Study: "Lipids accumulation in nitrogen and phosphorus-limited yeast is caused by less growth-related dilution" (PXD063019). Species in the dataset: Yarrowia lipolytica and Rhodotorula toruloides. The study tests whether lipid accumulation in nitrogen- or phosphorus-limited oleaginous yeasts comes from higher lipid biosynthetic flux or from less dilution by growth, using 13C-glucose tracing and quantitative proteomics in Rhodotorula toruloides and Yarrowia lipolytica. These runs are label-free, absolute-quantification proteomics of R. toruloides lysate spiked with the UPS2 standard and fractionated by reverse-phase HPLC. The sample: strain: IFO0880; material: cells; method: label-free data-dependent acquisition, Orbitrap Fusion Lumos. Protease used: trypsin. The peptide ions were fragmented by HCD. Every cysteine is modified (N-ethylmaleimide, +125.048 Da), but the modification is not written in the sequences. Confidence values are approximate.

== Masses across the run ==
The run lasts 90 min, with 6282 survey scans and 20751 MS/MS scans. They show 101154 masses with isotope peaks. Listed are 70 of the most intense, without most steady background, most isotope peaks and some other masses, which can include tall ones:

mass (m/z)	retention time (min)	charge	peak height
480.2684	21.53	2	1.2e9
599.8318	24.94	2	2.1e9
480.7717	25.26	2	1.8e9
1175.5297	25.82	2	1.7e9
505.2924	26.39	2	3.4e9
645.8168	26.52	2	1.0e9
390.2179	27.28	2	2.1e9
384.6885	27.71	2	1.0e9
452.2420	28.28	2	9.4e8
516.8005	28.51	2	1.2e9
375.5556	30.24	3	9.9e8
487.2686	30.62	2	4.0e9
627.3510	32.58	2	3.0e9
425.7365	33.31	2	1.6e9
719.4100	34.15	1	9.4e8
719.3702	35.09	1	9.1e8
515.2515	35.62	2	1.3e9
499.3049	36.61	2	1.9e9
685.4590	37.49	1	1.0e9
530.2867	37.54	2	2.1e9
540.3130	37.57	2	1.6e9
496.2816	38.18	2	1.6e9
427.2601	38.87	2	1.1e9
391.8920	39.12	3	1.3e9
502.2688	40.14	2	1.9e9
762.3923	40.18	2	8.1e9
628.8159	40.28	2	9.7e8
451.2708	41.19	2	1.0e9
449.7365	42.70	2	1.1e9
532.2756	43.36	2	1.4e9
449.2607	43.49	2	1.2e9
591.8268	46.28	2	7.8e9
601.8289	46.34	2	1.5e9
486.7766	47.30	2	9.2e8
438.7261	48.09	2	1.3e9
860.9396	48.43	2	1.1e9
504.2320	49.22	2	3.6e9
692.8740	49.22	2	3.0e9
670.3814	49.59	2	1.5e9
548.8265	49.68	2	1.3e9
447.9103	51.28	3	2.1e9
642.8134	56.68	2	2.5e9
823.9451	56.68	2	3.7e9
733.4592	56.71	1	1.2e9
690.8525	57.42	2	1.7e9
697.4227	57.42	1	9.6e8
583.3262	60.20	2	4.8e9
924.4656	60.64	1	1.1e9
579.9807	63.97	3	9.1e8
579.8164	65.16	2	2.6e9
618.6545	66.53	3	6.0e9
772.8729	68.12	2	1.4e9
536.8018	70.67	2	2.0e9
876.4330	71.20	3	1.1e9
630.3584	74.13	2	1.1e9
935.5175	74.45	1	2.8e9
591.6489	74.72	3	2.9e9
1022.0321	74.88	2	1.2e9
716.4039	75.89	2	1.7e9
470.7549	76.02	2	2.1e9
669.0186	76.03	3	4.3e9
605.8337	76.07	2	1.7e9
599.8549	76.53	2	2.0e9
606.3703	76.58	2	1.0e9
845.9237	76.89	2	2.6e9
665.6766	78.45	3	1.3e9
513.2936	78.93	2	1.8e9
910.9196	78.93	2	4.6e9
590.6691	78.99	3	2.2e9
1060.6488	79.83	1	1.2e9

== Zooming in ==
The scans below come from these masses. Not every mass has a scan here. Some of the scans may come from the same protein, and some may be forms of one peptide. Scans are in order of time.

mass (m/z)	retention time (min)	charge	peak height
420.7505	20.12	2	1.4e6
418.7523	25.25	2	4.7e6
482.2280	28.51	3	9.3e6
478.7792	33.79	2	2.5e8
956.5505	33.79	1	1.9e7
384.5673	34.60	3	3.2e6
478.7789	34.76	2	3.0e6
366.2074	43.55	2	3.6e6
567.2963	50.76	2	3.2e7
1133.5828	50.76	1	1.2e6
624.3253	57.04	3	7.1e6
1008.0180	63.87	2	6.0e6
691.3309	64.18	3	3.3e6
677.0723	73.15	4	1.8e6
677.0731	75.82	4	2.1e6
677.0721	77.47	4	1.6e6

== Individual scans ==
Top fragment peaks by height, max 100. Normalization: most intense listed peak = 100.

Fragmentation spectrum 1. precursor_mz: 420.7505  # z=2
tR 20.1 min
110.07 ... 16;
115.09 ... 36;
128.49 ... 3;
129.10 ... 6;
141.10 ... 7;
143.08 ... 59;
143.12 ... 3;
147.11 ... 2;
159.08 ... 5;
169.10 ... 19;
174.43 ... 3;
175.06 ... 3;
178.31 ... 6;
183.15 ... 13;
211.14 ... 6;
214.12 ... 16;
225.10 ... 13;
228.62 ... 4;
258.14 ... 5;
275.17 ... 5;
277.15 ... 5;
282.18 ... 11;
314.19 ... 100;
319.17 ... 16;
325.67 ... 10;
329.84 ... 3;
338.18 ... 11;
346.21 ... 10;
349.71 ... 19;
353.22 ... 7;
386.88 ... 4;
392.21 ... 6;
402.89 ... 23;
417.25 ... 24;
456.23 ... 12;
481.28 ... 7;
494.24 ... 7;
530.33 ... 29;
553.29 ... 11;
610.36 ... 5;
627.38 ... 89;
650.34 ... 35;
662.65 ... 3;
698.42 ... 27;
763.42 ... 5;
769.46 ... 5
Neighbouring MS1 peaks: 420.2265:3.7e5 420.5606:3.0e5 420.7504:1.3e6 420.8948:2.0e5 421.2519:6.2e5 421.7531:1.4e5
First choice: AAAPKGTPK (likely)
Protein: Ribosomal biogenesis protein Gar2 (Rt10032_c02g1000, A0A511K9D9), if the peptide is right
Fragment matches: 115.09 = a2 | 129.10 = y1-H2O | 141.10 = internal-AP-CO | 143.08 = b2 | 147.11 = y1 | 169.10 = internal-AP | 214.12 = b3 | 314.19 = y6^2 | 349.71 = y7^2 | 481.28 = internal-PKGTP | 530.33 = y5 | 610.36 = y6-NH3 | 627.38 = y6 | 698.42 = y7 | 769.46 = y8
Looks chimeric with: TGLSHLPPHGSR, charge 3, m/z 420.23; its peaks: 159.08 = b2 | 319.17 = y3 | 456.23 = y4 | 650.34 = y6 | 763.42 = y7

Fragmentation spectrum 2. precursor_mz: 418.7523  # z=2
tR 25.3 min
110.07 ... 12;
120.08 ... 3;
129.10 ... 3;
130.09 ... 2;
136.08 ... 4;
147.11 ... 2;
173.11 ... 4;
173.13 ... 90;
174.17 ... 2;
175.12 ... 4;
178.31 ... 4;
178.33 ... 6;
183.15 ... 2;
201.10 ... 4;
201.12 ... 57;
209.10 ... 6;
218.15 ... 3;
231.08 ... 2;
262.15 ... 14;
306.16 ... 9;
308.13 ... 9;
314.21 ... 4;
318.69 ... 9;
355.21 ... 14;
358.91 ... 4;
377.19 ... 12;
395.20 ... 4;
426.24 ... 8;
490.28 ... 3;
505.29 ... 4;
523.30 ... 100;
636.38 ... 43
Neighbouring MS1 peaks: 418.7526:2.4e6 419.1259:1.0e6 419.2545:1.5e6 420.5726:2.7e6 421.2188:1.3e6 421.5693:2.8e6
First choice: SLLPAHAK (near certain)
Protein: assimilatory sulfite reductase (NADPH) (AAT19DRAFT_10374, A0A2T0A0H7)
Fragment matches: 110.07 = immonium H | 129.10 = y1-H2O | 130.09 = y1-NH3 | 147.11 = y1 | 173.13 = a2 | 201.12 = b2 | 209.10 = internal-AH | 218.15 = y2 | 262.15 = y5^2 | 306.16 = internal-PAH | 314.21 = b3 | 318.69 = y6^2 | 355.21 = y3 | 377.19 = internal-PAHA | 426.24 = y4 | 523.30 = y5 | 636.38 = y6

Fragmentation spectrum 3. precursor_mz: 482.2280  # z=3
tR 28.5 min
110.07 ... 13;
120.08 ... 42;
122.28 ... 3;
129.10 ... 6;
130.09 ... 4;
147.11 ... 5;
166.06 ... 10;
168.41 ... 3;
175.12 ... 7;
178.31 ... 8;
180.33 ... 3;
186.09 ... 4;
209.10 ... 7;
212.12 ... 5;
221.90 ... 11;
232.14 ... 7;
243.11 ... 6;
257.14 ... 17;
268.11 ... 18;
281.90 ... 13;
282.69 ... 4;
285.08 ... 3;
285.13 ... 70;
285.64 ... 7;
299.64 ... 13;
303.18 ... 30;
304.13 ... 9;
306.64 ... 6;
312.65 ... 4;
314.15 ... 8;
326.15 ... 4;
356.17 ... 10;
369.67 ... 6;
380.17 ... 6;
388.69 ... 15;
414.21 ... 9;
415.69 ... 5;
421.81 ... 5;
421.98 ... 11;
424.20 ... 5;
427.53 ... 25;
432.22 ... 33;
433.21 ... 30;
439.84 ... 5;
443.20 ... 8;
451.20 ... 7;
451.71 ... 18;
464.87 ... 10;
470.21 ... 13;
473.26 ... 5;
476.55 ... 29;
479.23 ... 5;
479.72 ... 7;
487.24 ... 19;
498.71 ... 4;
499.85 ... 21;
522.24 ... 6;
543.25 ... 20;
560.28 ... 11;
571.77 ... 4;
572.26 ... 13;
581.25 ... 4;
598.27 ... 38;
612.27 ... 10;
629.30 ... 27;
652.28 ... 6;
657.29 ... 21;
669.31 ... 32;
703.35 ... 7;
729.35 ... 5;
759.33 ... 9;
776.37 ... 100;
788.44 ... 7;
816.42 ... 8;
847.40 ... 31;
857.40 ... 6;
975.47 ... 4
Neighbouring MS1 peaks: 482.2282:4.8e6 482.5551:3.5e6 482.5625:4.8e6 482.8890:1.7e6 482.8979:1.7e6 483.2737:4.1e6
First choice: no reliable match

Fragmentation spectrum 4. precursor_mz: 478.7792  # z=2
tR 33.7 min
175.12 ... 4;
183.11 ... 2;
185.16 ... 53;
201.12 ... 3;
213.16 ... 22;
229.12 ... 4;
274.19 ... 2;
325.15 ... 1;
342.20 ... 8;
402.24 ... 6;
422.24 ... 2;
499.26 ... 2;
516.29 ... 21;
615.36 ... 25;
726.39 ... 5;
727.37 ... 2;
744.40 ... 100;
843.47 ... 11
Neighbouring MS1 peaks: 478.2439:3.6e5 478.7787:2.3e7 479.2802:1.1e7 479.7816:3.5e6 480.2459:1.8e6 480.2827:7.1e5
First choice: LVEVNGAVR (near certain)
Protein: assimilatory sulfite reductase (NADPH) (AAT19DRAFT_10374, A0A2T0A0H7)
Fragment matches: 175.12 = y1 | 185.16 = a2 | 201.12 = internal-VE-CO | 213.16 = b2 | 229.12 = internal-VE | 274.19 = y2 | 342.20 = b3 | 402.24 = y4 | 422.24 = y8^2 | 499.26 = y5-NH3 | 516.29 = y5 | 615.36 = y6 | 726.39 = y7-H2O | 727.37 = y7-NH3 | 744.40 = y7 | 843.47 = y8

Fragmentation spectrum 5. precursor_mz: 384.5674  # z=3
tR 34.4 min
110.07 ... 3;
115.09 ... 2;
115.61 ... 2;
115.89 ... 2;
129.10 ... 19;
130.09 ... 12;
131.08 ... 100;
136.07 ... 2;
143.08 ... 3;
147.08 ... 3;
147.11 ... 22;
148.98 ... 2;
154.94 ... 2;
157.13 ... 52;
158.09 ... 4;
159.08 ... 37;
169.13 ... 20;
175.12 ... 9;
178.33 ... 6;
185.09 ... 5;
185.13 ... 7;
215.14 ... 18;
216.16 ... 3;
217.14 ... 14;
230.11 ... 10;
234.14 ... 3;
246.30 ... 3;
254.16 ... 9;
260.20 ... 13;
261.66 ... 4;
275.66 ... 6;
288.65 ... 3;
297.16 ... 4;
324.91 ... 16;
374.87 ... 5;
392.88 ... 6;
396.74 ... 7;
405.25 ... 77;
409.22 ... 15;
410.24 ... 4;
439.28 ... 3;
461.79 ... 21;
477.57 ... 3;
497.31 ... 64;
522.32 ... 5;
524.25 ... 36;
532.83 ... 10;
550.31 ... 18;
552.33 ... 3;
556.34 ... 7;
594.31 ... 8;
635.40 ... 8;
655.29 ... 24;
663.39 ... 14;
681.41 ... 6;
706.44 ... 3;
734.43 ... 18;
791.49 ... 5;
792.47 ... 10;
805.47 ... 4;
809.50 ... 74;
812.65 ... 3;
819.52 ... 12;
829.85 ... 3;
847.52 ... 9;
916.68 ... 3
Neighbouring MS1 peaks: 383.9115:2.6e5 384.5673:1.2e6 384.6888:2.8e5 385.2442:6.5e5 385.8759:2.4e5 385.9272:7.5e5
First choice: SAALPRPAQLK (toss-up); else SAAIPRPAQLK (toss-up)
Protein: ATP synthase subunit beta (RHTO0S_15e02234g, A0A061BL56)
Fragment matches under the best match: 115.09 = internal-AA-CO | 129.10 = y1-H2O | 130.09 = y1-NH3 | 131.08 = a2 | 143.08 = internal-AA | 147.11 = y1 | 157.13 = internal-AL-CO | 159.08 = b2 | 185.13 = internal-AL | 230.11 = b3 | 260.20 = y2 | 297.16 = internal-PAQ | 396.74 = y7-NH3^2 | 405.25 = y7^2 | 461.79 = y8^2 | 497.31 = y9^2 | 532.83 = y10^2 | 550.31 = internal-PRPAQ | 556.34 = y5 | 663.39 = internal-PRPAQL | 792.47 = y7-NH3 | 809.50 = y7

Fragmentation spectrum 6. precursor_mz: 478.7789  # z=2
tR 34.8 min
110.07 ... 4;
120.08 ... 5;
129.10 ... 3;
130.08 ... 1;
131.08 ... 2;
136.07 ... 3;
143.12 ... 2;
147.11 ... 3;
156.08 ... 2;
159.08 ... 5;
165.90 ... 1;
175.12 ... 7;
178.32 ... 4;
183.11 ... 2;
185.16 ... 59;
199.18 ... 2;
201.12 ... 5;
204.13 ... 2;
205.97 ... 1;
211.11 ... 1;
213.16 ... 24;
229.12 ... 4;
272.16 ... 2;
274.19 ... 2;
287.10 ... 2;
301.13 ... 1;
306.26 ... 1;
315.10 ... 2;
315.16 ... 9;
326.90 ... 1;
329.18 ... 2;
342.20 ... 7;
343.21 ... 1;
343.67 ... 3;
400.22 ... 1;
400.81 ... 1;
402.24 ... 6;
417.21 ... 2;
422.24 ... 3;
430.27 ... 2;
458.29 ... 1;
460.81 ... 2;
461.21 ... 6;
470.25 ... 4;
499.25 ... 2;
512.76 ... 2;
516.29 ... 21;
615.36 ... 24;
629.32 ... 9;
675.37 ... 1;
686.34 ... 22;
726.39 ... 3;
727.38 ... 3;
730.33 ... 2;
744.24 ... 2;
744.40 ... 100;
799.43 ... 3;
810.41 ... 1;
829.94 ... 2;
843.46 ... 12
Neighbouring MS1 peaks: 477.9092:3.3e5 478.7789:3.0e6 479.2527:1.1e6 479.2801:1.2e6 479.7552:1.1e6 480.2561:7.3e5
The same precursor as scan 4. Shared peaks include that scan's y1, y2, y4, y5, y6, y7, y8 and y8^2.
First choice: LVEVNGAVR (near certain)
Protein: assimilatory sulfite reductase (NADPH) (AAT19DRAFT_10374, A0A2T0A0H7)
Fragment matches: 175.12 = y1 | 185.16 = a2 | 201.12 = internal-VE-CO | 211.11 = internal-VE-H2O | 213.16 = b2 | 229.12 = internal-VE | 274.19 = y2 | 342.20 = b3 | 402.24 = y4 | 422.24 = y8^2 | 516.29 = y5 | 615.36 = y6 | 726.39 = y7-H2O | 727.38 = y7-NH3 | 744.40 = y7 | 843.46 = y8

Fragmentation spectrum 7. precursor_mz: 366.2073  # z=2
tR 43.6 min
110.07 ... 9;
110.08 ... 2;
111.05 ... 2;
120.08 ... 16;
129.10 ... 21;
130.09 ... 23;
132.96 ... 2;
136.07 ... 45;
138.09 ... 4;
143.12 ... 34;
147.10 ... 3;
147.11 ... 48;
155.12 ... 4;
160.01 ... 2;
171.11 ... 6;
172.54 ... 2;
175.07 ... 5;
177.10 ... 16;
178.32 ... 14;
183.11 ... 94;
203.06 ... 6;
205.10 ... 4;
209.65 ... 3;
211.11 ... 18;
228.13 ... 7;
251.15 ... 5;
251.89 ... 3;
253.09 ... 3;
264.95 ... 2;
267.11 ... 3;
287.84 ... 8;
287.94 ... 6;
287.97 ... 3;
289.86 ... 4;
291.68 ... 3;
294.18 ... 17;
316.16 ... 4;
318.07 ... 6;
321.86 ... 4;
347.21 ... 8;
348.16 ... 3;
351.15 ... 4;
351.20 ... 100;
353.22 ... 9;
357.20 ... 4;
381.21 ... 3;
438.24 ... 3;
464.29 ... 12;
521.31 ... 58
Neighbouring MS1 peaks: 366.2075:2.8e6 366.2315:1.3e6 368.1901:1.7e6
First choice: no peptide assigned

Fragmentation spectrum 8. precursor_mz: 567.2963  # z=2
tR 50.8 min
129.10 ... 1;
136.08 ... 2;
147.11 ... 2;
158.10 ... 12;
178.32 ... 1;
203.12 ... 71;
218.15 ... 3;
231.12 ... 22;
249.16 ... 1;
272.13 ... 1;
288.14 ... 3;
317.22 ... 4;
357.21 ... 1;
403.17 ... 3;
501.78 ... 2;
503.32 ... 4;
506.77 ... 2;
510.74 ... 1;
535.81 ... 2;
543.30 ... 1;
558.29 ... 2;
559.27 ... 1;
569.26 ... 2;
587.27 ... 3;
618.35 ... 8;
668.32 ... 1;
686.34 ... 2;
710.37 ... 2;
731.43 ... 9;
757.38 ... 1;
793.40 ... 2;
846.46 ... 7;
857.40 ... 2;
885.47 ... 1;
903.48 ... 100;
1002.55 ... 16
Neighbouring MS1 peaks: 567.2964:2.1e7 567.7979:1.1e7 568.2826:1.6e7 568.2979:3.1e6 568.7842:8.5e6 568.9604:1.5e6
First choice: MVGDIDSVVAK (near certain)
Protein: ATP synthase subunit beta (RHTO0S_15e02234g, A0A061BL56)
Fragment matches: 129.10 = y1-H2O | 147.11 = y1 | 203.12 = a2 | 218.15 = y2 | 231.12 = b2 | 272.13 = internal-VGD | 288.14 = b3 | 317.22 = y3 | 357.21 = y7-H2O^2 | 403.17 = b4 | 501.78 = y10^2 | 503.32 = y5 | 558.29 = precursor-H2O^2 | 618.35 = y6 | 731.43 = y7 | 846.46 = y8 | 885.47 = y9-H2O | 903.48 = y9 | 1002.55 = y10

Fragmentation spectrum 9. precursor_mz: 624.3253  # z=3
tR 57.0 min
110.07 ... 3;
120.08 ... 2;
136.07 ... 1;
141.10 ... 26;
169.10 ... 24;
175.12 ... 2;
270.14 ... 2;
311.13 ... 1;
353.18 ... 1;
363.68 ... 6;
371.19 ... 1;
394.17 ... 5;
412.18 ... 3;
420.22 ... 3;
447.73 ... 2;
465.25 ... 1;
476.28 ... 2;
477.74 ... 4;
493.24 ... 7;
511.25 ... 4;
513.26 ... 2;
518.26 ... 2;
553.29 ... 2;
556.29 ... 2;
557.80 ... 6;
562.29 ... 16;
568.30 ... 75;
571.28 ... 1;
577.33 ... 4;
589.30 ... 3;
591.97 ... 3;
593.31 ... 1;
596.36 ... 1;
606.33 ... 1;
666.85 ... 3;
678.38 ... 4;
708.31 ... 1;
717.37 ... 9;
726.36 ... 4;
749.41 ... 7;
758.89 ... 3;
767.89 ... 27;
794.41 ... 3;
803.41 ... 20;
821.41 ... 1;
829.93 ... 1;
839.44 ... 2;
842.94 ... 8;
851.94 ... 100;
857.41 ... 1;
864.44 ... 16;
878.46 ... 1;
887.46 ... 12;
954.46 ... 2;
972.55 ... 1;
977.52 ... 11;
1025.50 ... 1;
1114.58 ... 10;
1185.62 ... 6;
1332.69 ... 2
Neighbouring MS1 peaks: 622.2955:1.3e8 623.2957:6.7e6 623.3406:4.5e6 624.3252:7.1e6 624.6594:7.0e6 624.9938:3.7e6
First choice: PAPATTFAHLDATTTLSR (near certain)
Protein: ATP synthase subunit beta (RHTO0S_15e02234g, A0A061BL56)
Fragment matches: 110.07 = immonium H | 120.08 = immonium F | 141.10 = a2 | 169.10 = b2 | 175.12 = y1 | 270.14 = internal-PAT | 371.19 = internal-PATT | 420.22 = b5-H2O | 447.73 = b9^2 | 476.28 = y4 | 518.26 = internal-PATTF | 557.80 = y10^2 | 568.30 = y16^3 | 577.33 = y5 | 589.30 = internal-PATTFA | 591.97 = y17^3 | 593.31 = y11^2 | 666.85 = y12^2 | 678.38 = y6 | 717.37 = y13^2 | 749.41 = y7 | 758.89 = y14-H2O^2 | 767.89 = y14^2 | 794.41 = y15-H2O^2 | 803.41 = y15^2 | 842.94 = y16-H2O^2 | 851.94 = y16^2 | 864.44 = y8 | 878.46 = y17-H2O^2 | 887.46 = y17^2 | 977.52 = y9 | 1114.58 = y10 | 1185.62 = y11 | 1332.69 = y12

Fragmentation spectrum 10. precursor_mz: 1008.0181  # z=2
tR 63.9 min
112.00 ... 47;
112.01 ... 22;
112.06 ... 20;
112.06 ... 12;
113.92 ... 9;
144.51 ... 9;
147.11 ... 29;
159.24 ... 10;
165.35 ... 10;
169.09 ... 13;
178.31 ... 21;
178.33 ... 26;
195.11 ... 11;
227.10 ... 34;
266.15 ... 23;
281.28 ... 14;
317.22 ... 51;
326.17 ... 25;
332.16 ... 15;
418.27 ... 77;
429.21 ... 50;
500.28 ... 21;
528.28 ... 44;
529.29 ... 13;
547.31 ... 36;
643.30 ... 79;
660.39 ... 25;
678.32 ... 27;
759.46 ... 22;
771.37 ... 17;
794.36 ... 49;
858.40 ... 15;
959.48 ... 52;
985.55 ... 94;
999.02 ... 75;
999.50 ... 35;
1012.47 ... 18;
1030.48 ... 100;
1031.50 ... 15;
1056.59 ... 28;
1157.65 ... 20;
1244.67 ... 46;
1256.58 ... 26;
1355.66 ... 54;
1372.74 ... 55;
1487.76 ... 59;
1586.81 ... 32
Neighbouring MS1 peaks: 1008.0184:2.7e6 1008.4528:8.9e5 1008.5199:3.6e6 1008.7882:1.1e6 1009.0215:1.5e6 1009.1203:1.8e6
First choice: PPAYVDQSTAPEVLETGIK (near certain)
Protein: ATP synthase subunit beta (RHTO0S_15e02234g, A0A061BL56)
Fragment matches: 147.11 = y1 | 195.11 = b2 | 227.10 = internal-PE | 266.15 = b3 | 317.22 = y3 | 326.17 = internal-PEV | 332.16 = internal-PAY | 418.27 = y4 | 429.21 = b4 | 500.28 = a5 | 528.28 = b5 | 529.29 = y5-H2O | 547.31 = y5 | 643.30 = b6 | 660.39 = y6 | 759.46 = y7 | 771.37 = b7 | 858.40 = b8 | 959.48 = y18^2 | 985.55 = y9 | 999.02 = precursor-H2O^2 | 999.50 = precursor-NH3^2 | 1012.47 = b10-H2O | 1030.48 = b10 | 1056.59 = y10 | 1157.65 = y11 | 1244.67 = y12 | 1256.58 = b12 | 1355.66 = b13 | 1372.74 = y13 | 1487.76 = y14 | 1586.81 = y15

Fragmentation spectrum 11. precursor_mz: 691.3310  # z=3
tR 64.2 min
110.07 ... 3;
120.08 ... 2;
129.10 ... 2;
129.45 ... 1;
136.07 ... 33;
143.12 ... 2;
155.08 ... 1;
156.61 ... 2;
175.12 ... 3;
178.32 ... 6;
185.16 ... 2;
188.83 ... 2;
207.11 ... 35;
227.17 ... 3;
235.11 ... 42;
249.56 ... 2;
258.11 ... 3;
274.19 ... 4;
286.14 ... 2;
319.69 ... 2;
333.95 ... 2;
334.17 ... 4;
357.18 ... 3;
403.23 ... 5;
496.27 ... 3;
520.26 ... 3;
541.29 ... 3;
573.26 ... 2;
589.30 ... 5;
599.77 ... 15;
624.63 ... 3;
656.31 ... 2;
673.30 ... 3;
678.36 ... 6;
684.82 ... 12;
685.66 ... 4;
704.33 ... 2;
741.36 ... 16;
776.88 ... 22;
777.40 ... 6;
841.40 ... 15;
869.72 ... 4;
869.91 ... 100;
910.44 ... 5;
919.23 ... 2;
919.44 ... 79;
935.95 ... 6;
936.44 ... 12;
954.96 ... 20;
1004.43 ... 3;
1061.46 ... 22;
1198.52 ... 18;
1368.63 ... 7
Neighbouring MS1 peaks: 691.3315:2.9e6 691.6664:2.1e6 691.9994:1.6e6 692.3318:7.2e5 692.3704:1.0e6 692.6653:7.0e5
First choice: YAVGEALGIHGWNDADEVR (near certain)
Protein: assimilatory sulfite reductase (NADPH) (AAT19DRAFT_10374, A0A2T0A0H7)
Fragment matches: 110.07 = immonium H | 136.07 = immonium Y | 175.12 = y1 | 207.11 = a2 | 235.11 = b2 | 258.11 = internal-GEA | 274.19 = y2 | 286.14 = internal-VGE | 334.17 = b3 | 357.18 = internal-AVGE | 403.23 = y3 | 573.26 = b6-H2O | 589.30 = y5 | 599.77 = y10^2 | 656.31 = y11^2 | 684.82 = y12^2 | 685.66 = precursor-NH3^3 | 741.36 = y13^2 | 776.88 = y14^2 | 841.40 = y15^2 | 869.91 = y16^2 | 910.44 = y17-H2O^2 | 919.44 = y17^2 | 954.96 = y18^2 | 1004.43 = y8 | 1061.46 = y9 | 1198.52 = y10 | 1368.63 = y12

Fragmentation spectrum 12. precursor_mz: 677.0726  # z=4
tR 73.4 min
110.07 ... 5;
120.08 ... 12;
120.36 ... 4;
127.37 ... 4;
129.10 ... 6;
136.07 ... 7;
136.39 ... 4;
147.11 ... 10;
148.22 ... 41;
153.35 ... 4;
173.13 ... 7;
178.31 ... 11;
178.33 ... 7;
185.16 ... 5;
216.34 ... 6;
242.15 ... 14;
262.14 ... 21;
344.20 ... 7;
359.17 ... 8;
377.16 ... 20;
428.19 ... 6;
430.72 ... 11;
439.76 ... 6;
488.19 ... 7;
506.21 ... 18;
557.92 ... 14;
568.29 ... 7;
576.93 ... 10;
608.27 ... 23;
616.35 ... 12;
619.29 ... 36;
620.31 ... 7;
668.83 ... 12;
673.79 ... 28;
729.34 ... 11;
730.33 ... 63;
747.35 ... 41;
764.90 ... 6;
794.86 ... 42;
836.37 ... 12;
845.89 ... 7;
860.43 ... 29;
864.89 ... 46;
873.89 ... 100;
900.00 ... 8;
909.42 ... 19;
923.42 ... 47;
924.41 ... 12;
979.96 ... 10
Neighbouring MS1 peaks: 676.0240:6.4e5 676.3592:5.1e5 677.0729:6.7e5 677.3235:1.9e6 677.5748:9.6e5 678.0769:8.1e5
First choice: TREGNDLYHEMIETGVIQLEN[Deamidated]DK (near certain)
Protein: ATP synthase subunit beta (RHTO0S_15e02234g, A0A061BL56)
Fragment matches: 110.07 = immonium H | 129.10 = y1-H2O | 136.07 = immonium Y | 147.11 = y1 | 242.15 = internal-IQ | 262.14 = y2 | 377.16 = y3 | 430.72 = y7^2 | 488.19 = y4-H2O | 506.21 = y4 | 608.27 = b10^2 | 619.29 = y5 | 673.79 = b11^2 | 729.34 = y6-H2O | 730.33 = b12^2 | 747.35 = y6 | 794.86 = b13^2 | 836.37 = b14-H2O^2 | 860.43 = y7 | 864.89 = b15-H2O^2 | 873.89 = b15^2 | 923.42 = b16^2 | 979.96 = b17^2

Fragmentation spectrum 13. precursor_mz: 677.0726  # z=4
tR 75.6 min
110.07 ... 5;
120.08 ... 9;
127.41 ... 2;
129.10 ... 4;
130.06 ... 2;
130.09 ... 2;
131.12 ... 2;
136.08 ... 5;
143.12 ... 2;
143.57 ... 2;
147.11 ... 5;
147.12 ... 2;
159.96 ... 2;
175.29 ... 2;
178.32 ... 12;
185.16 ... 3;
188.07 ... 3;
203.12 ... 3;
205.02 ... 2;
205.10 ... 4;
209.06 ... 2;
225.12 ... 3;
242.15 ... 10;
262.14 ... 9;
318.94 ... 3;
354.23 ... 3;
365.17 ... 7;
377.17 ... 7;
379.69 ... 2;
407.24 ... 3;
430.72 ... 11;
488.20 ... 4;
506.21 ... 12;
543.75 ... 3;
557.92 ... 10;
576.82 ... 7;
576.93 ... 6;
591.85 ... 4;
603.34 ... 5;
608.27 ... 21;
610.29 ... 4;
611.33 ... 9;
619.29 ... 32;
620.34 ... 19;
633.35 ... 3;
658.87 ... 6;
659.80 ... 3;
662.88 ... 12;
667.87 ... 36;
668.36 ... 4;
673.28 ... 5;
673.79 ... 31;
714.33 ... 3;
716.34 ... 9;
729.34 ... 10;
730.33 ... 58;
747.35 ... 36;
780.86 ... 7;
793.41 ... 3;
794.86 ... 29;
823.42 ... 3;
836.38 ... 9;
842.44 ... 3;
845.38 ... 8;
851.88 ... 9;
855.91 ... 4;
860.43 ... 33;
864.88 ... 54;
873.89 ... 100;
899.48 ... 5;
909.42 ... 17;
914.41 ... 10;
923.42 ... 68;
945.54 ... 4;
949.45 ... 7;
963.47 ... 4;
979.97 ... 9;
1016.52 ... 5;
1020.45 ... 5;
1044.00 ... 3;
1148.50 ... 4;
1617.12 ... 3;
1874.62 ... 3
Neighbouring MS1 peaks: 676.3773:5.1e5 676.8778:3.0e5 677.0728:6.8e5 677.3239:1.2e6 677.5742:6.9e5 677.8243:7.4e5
The same precursor as scan 12, but 2 min later. The peaks in common include that scan's y1, y2, y3, y4, y5, y6, y7 and y7^2.
First choice: TREGNDLYHEMIETGVIQLEN[Deamidated]DK (near certain)
Protein: ATP synthase subunit beta (RHTO0S_15e02234g, A0A061BL56)
Fragment matches: 110.07 = immonium H | 129.10 = y1-H2O | 130.09 = y1-NH3 | 136.08 = immonium Y | 147.11 = y1 | 242.15 = internal-IQ | 262.14 = y2 | 365.17 = y6-H2O^2 | 377.17 = y3 | 430.72 = y7^2 | 488.20 = y4-H2O | 506.21 = y4 | 543.75 = b9^2 | 608.27 = b10^2 | 619.29 = y5 | 673.28 = b6 | 673.79 = b11^2 | 729.34 = y6-H2O | 730.33 = b12^2 | 747.35 = y6 | 794.86 = b13^2 | 836.38 = b14-H2O^2 | 845.38 = b14^2 | 860.43 = y7 | 864.88 = b15-H2O^2 | 873.89 = b15^2 | 914.41 = b16-H2O^2 | 923.42 = b16^2 | 949.45 = b8 | 979.97 = b17^2 | 1016.52 = y9 | 1044.00 = b18^2

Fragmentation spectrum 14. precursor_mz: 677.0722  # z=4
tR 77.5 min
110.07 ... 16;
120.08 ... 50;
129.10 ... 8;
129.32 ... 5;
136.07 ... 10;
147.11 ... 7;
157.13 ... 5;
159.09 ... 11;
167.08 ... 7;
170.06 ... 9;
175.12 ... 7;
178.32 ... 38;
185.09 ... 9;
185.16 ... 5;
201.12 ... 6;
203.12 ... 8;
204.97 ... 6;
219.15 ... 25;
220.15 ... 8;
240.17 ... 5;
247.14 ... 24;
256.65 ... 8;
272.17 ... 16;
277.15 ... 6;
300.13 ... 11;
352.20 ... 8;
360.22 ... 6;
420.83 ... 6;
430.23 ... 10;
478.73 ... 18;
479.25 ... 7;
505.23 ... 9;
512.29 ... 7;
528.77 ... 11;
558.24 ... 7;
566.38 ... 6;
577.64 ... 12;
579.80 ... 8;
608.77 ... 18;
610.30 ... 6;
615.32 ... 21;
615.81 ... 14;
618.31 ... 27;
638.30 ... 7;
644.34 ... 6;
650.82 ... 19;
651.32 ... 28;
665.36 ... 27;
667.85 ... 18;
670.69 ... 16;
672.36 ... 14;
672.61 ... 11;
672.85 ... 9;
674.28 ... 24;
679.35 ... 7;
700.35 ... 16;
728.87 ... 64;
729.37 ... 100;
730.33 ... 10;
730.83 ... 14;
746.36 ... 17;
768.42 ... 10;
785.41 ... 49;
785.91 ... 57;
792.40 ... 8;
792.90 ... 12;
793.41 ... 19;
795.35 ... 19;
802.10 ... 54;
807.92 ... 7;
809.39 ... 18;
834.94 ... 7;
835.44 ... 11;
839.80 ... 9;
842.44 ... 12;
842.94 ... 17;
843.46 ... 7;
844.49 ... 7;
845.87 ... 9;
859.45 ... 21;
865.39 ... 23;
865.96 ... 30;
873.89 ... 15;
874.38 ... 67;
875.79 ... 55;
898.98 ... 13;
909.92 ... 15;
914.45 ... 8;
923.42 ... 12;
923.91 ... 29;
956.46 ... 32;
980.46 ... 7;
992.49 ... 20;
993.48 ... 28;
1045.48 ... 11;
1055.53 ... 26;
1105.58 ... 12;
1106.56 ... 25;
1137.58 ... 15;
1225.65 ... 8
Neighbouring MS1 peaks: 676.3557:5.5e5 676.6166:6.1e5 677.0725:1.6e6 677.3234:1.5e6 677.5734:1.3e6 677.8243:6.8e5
First choice: TREGN[Deamidated]DLYHEMIETGVIQLENDK (likely)
Protein: ATP synthase subunit beta (RHTO0S_15e02234g, A0A061BL56), if the peptide is right
Fragment matches: 110.07 = immonium H | 129.10 = y1-H2O | 136.07 = immonium Y | 147.11 = y1 | 430.23 = y7^2 | 505.23 = y4 | 608.77 = b10^2 | 618.31 = y5 | 674.28 = b6 | 730.83 = b12^2 | 746.36 = y6 | 795.35 = b13^2 | 842.44 = y7-NH3 | 845.87 = b14^2 | 859.45 = y7 | 865.39 = b15-H2O^2 | 874.38 = b15^2 | 923.91 = b16^2 | 980.46 = b17^2

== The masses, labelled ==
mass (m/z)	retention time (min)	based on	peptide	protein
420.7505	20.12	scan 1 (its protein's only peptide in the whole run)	AAAPKGTPK (uncertain)	Ribosomal biogenesis protein Gar2 (A0A511K9D9), if the peptide is right (rests on one peptide)
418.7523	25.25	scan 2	SLLPAHAK	assimilatory sulfite reductase (NADPH) (A0A2T0A0H7)
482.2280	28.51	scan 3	unlabelled	-
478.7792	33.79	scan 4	LVEVNGAVR	assimilatory sulfite reductase (NADPH) (A0A2T0A0H7)
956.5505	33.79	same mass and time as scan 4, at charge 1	LVEVNGAVR	assimilatory sulfite reductase (NADPH) (A0A2T0A0H7)
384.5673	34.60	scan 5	SAALPRPAQLK (I or L uncertain)	ATP synthase subunit beta (A0A061BL56)
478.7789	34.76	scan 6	LVEVNGAVR	assimilatory sulfite reductase (NADPH) (A0A2T0A0H7)
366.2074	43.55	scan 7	unlabelled	-
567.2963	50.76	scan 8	MVGDIDSVVAK	ATP synthase subunit beta (A0A061BL56)
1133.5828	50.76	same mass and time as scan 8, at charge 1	MVGDIDSVVAK	ATP synthase subunit beta (A0A061BL56)
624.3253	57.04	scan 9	PAPATTFAHLDATTTLSR	ATP synthase subunit beta (A0A061BL56)
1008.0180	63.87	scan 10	PPAYVDQSTAPEVLETGIK	ATP synthase subunit beta (A0A061BL56)
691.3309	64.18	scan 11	YAVGEALGIHGWNDADEVR	assimilatory sulfite reductase (NADPH) (A0A2T0A0H7)
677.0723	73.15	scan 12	TREGNDLYHEMIETGVIQLEN[Deamidated]DK	ATP synthase subunit beta (A0A061BL56)
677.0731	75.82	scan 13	TREGNDLYHEMIETGVIQLEN[Deamidated]DK	ATP synthase subunit beta (A0A061BL56)
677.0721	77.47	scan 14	TREGN[Deamidated]DLYHEMIETGVIQLENDK (uncertain)	ATP synthase subunit beta (A0A061BL56), if the peptide is right

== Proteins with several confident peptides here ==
- Scans 2, 4, 6 and 11: 3 peptides of assimilatory sulfite reductase (NADPH) (AAT19DRAFT_10374, A0A2T0A0H7). These scans cover residues 393-400, 595-603 and 733-751 of its 1427 residues.
- Scans 5, 8, 9, 10, 12 and 13: 5 peptides of ATP synthase subunit beta (RHTO0S_15e02234g, A0A061BL56). These scans cover residues 42-52, 178-196, 248-270, 378-395 and 517-527 of its 539 residues. Scan 14 may belong here too.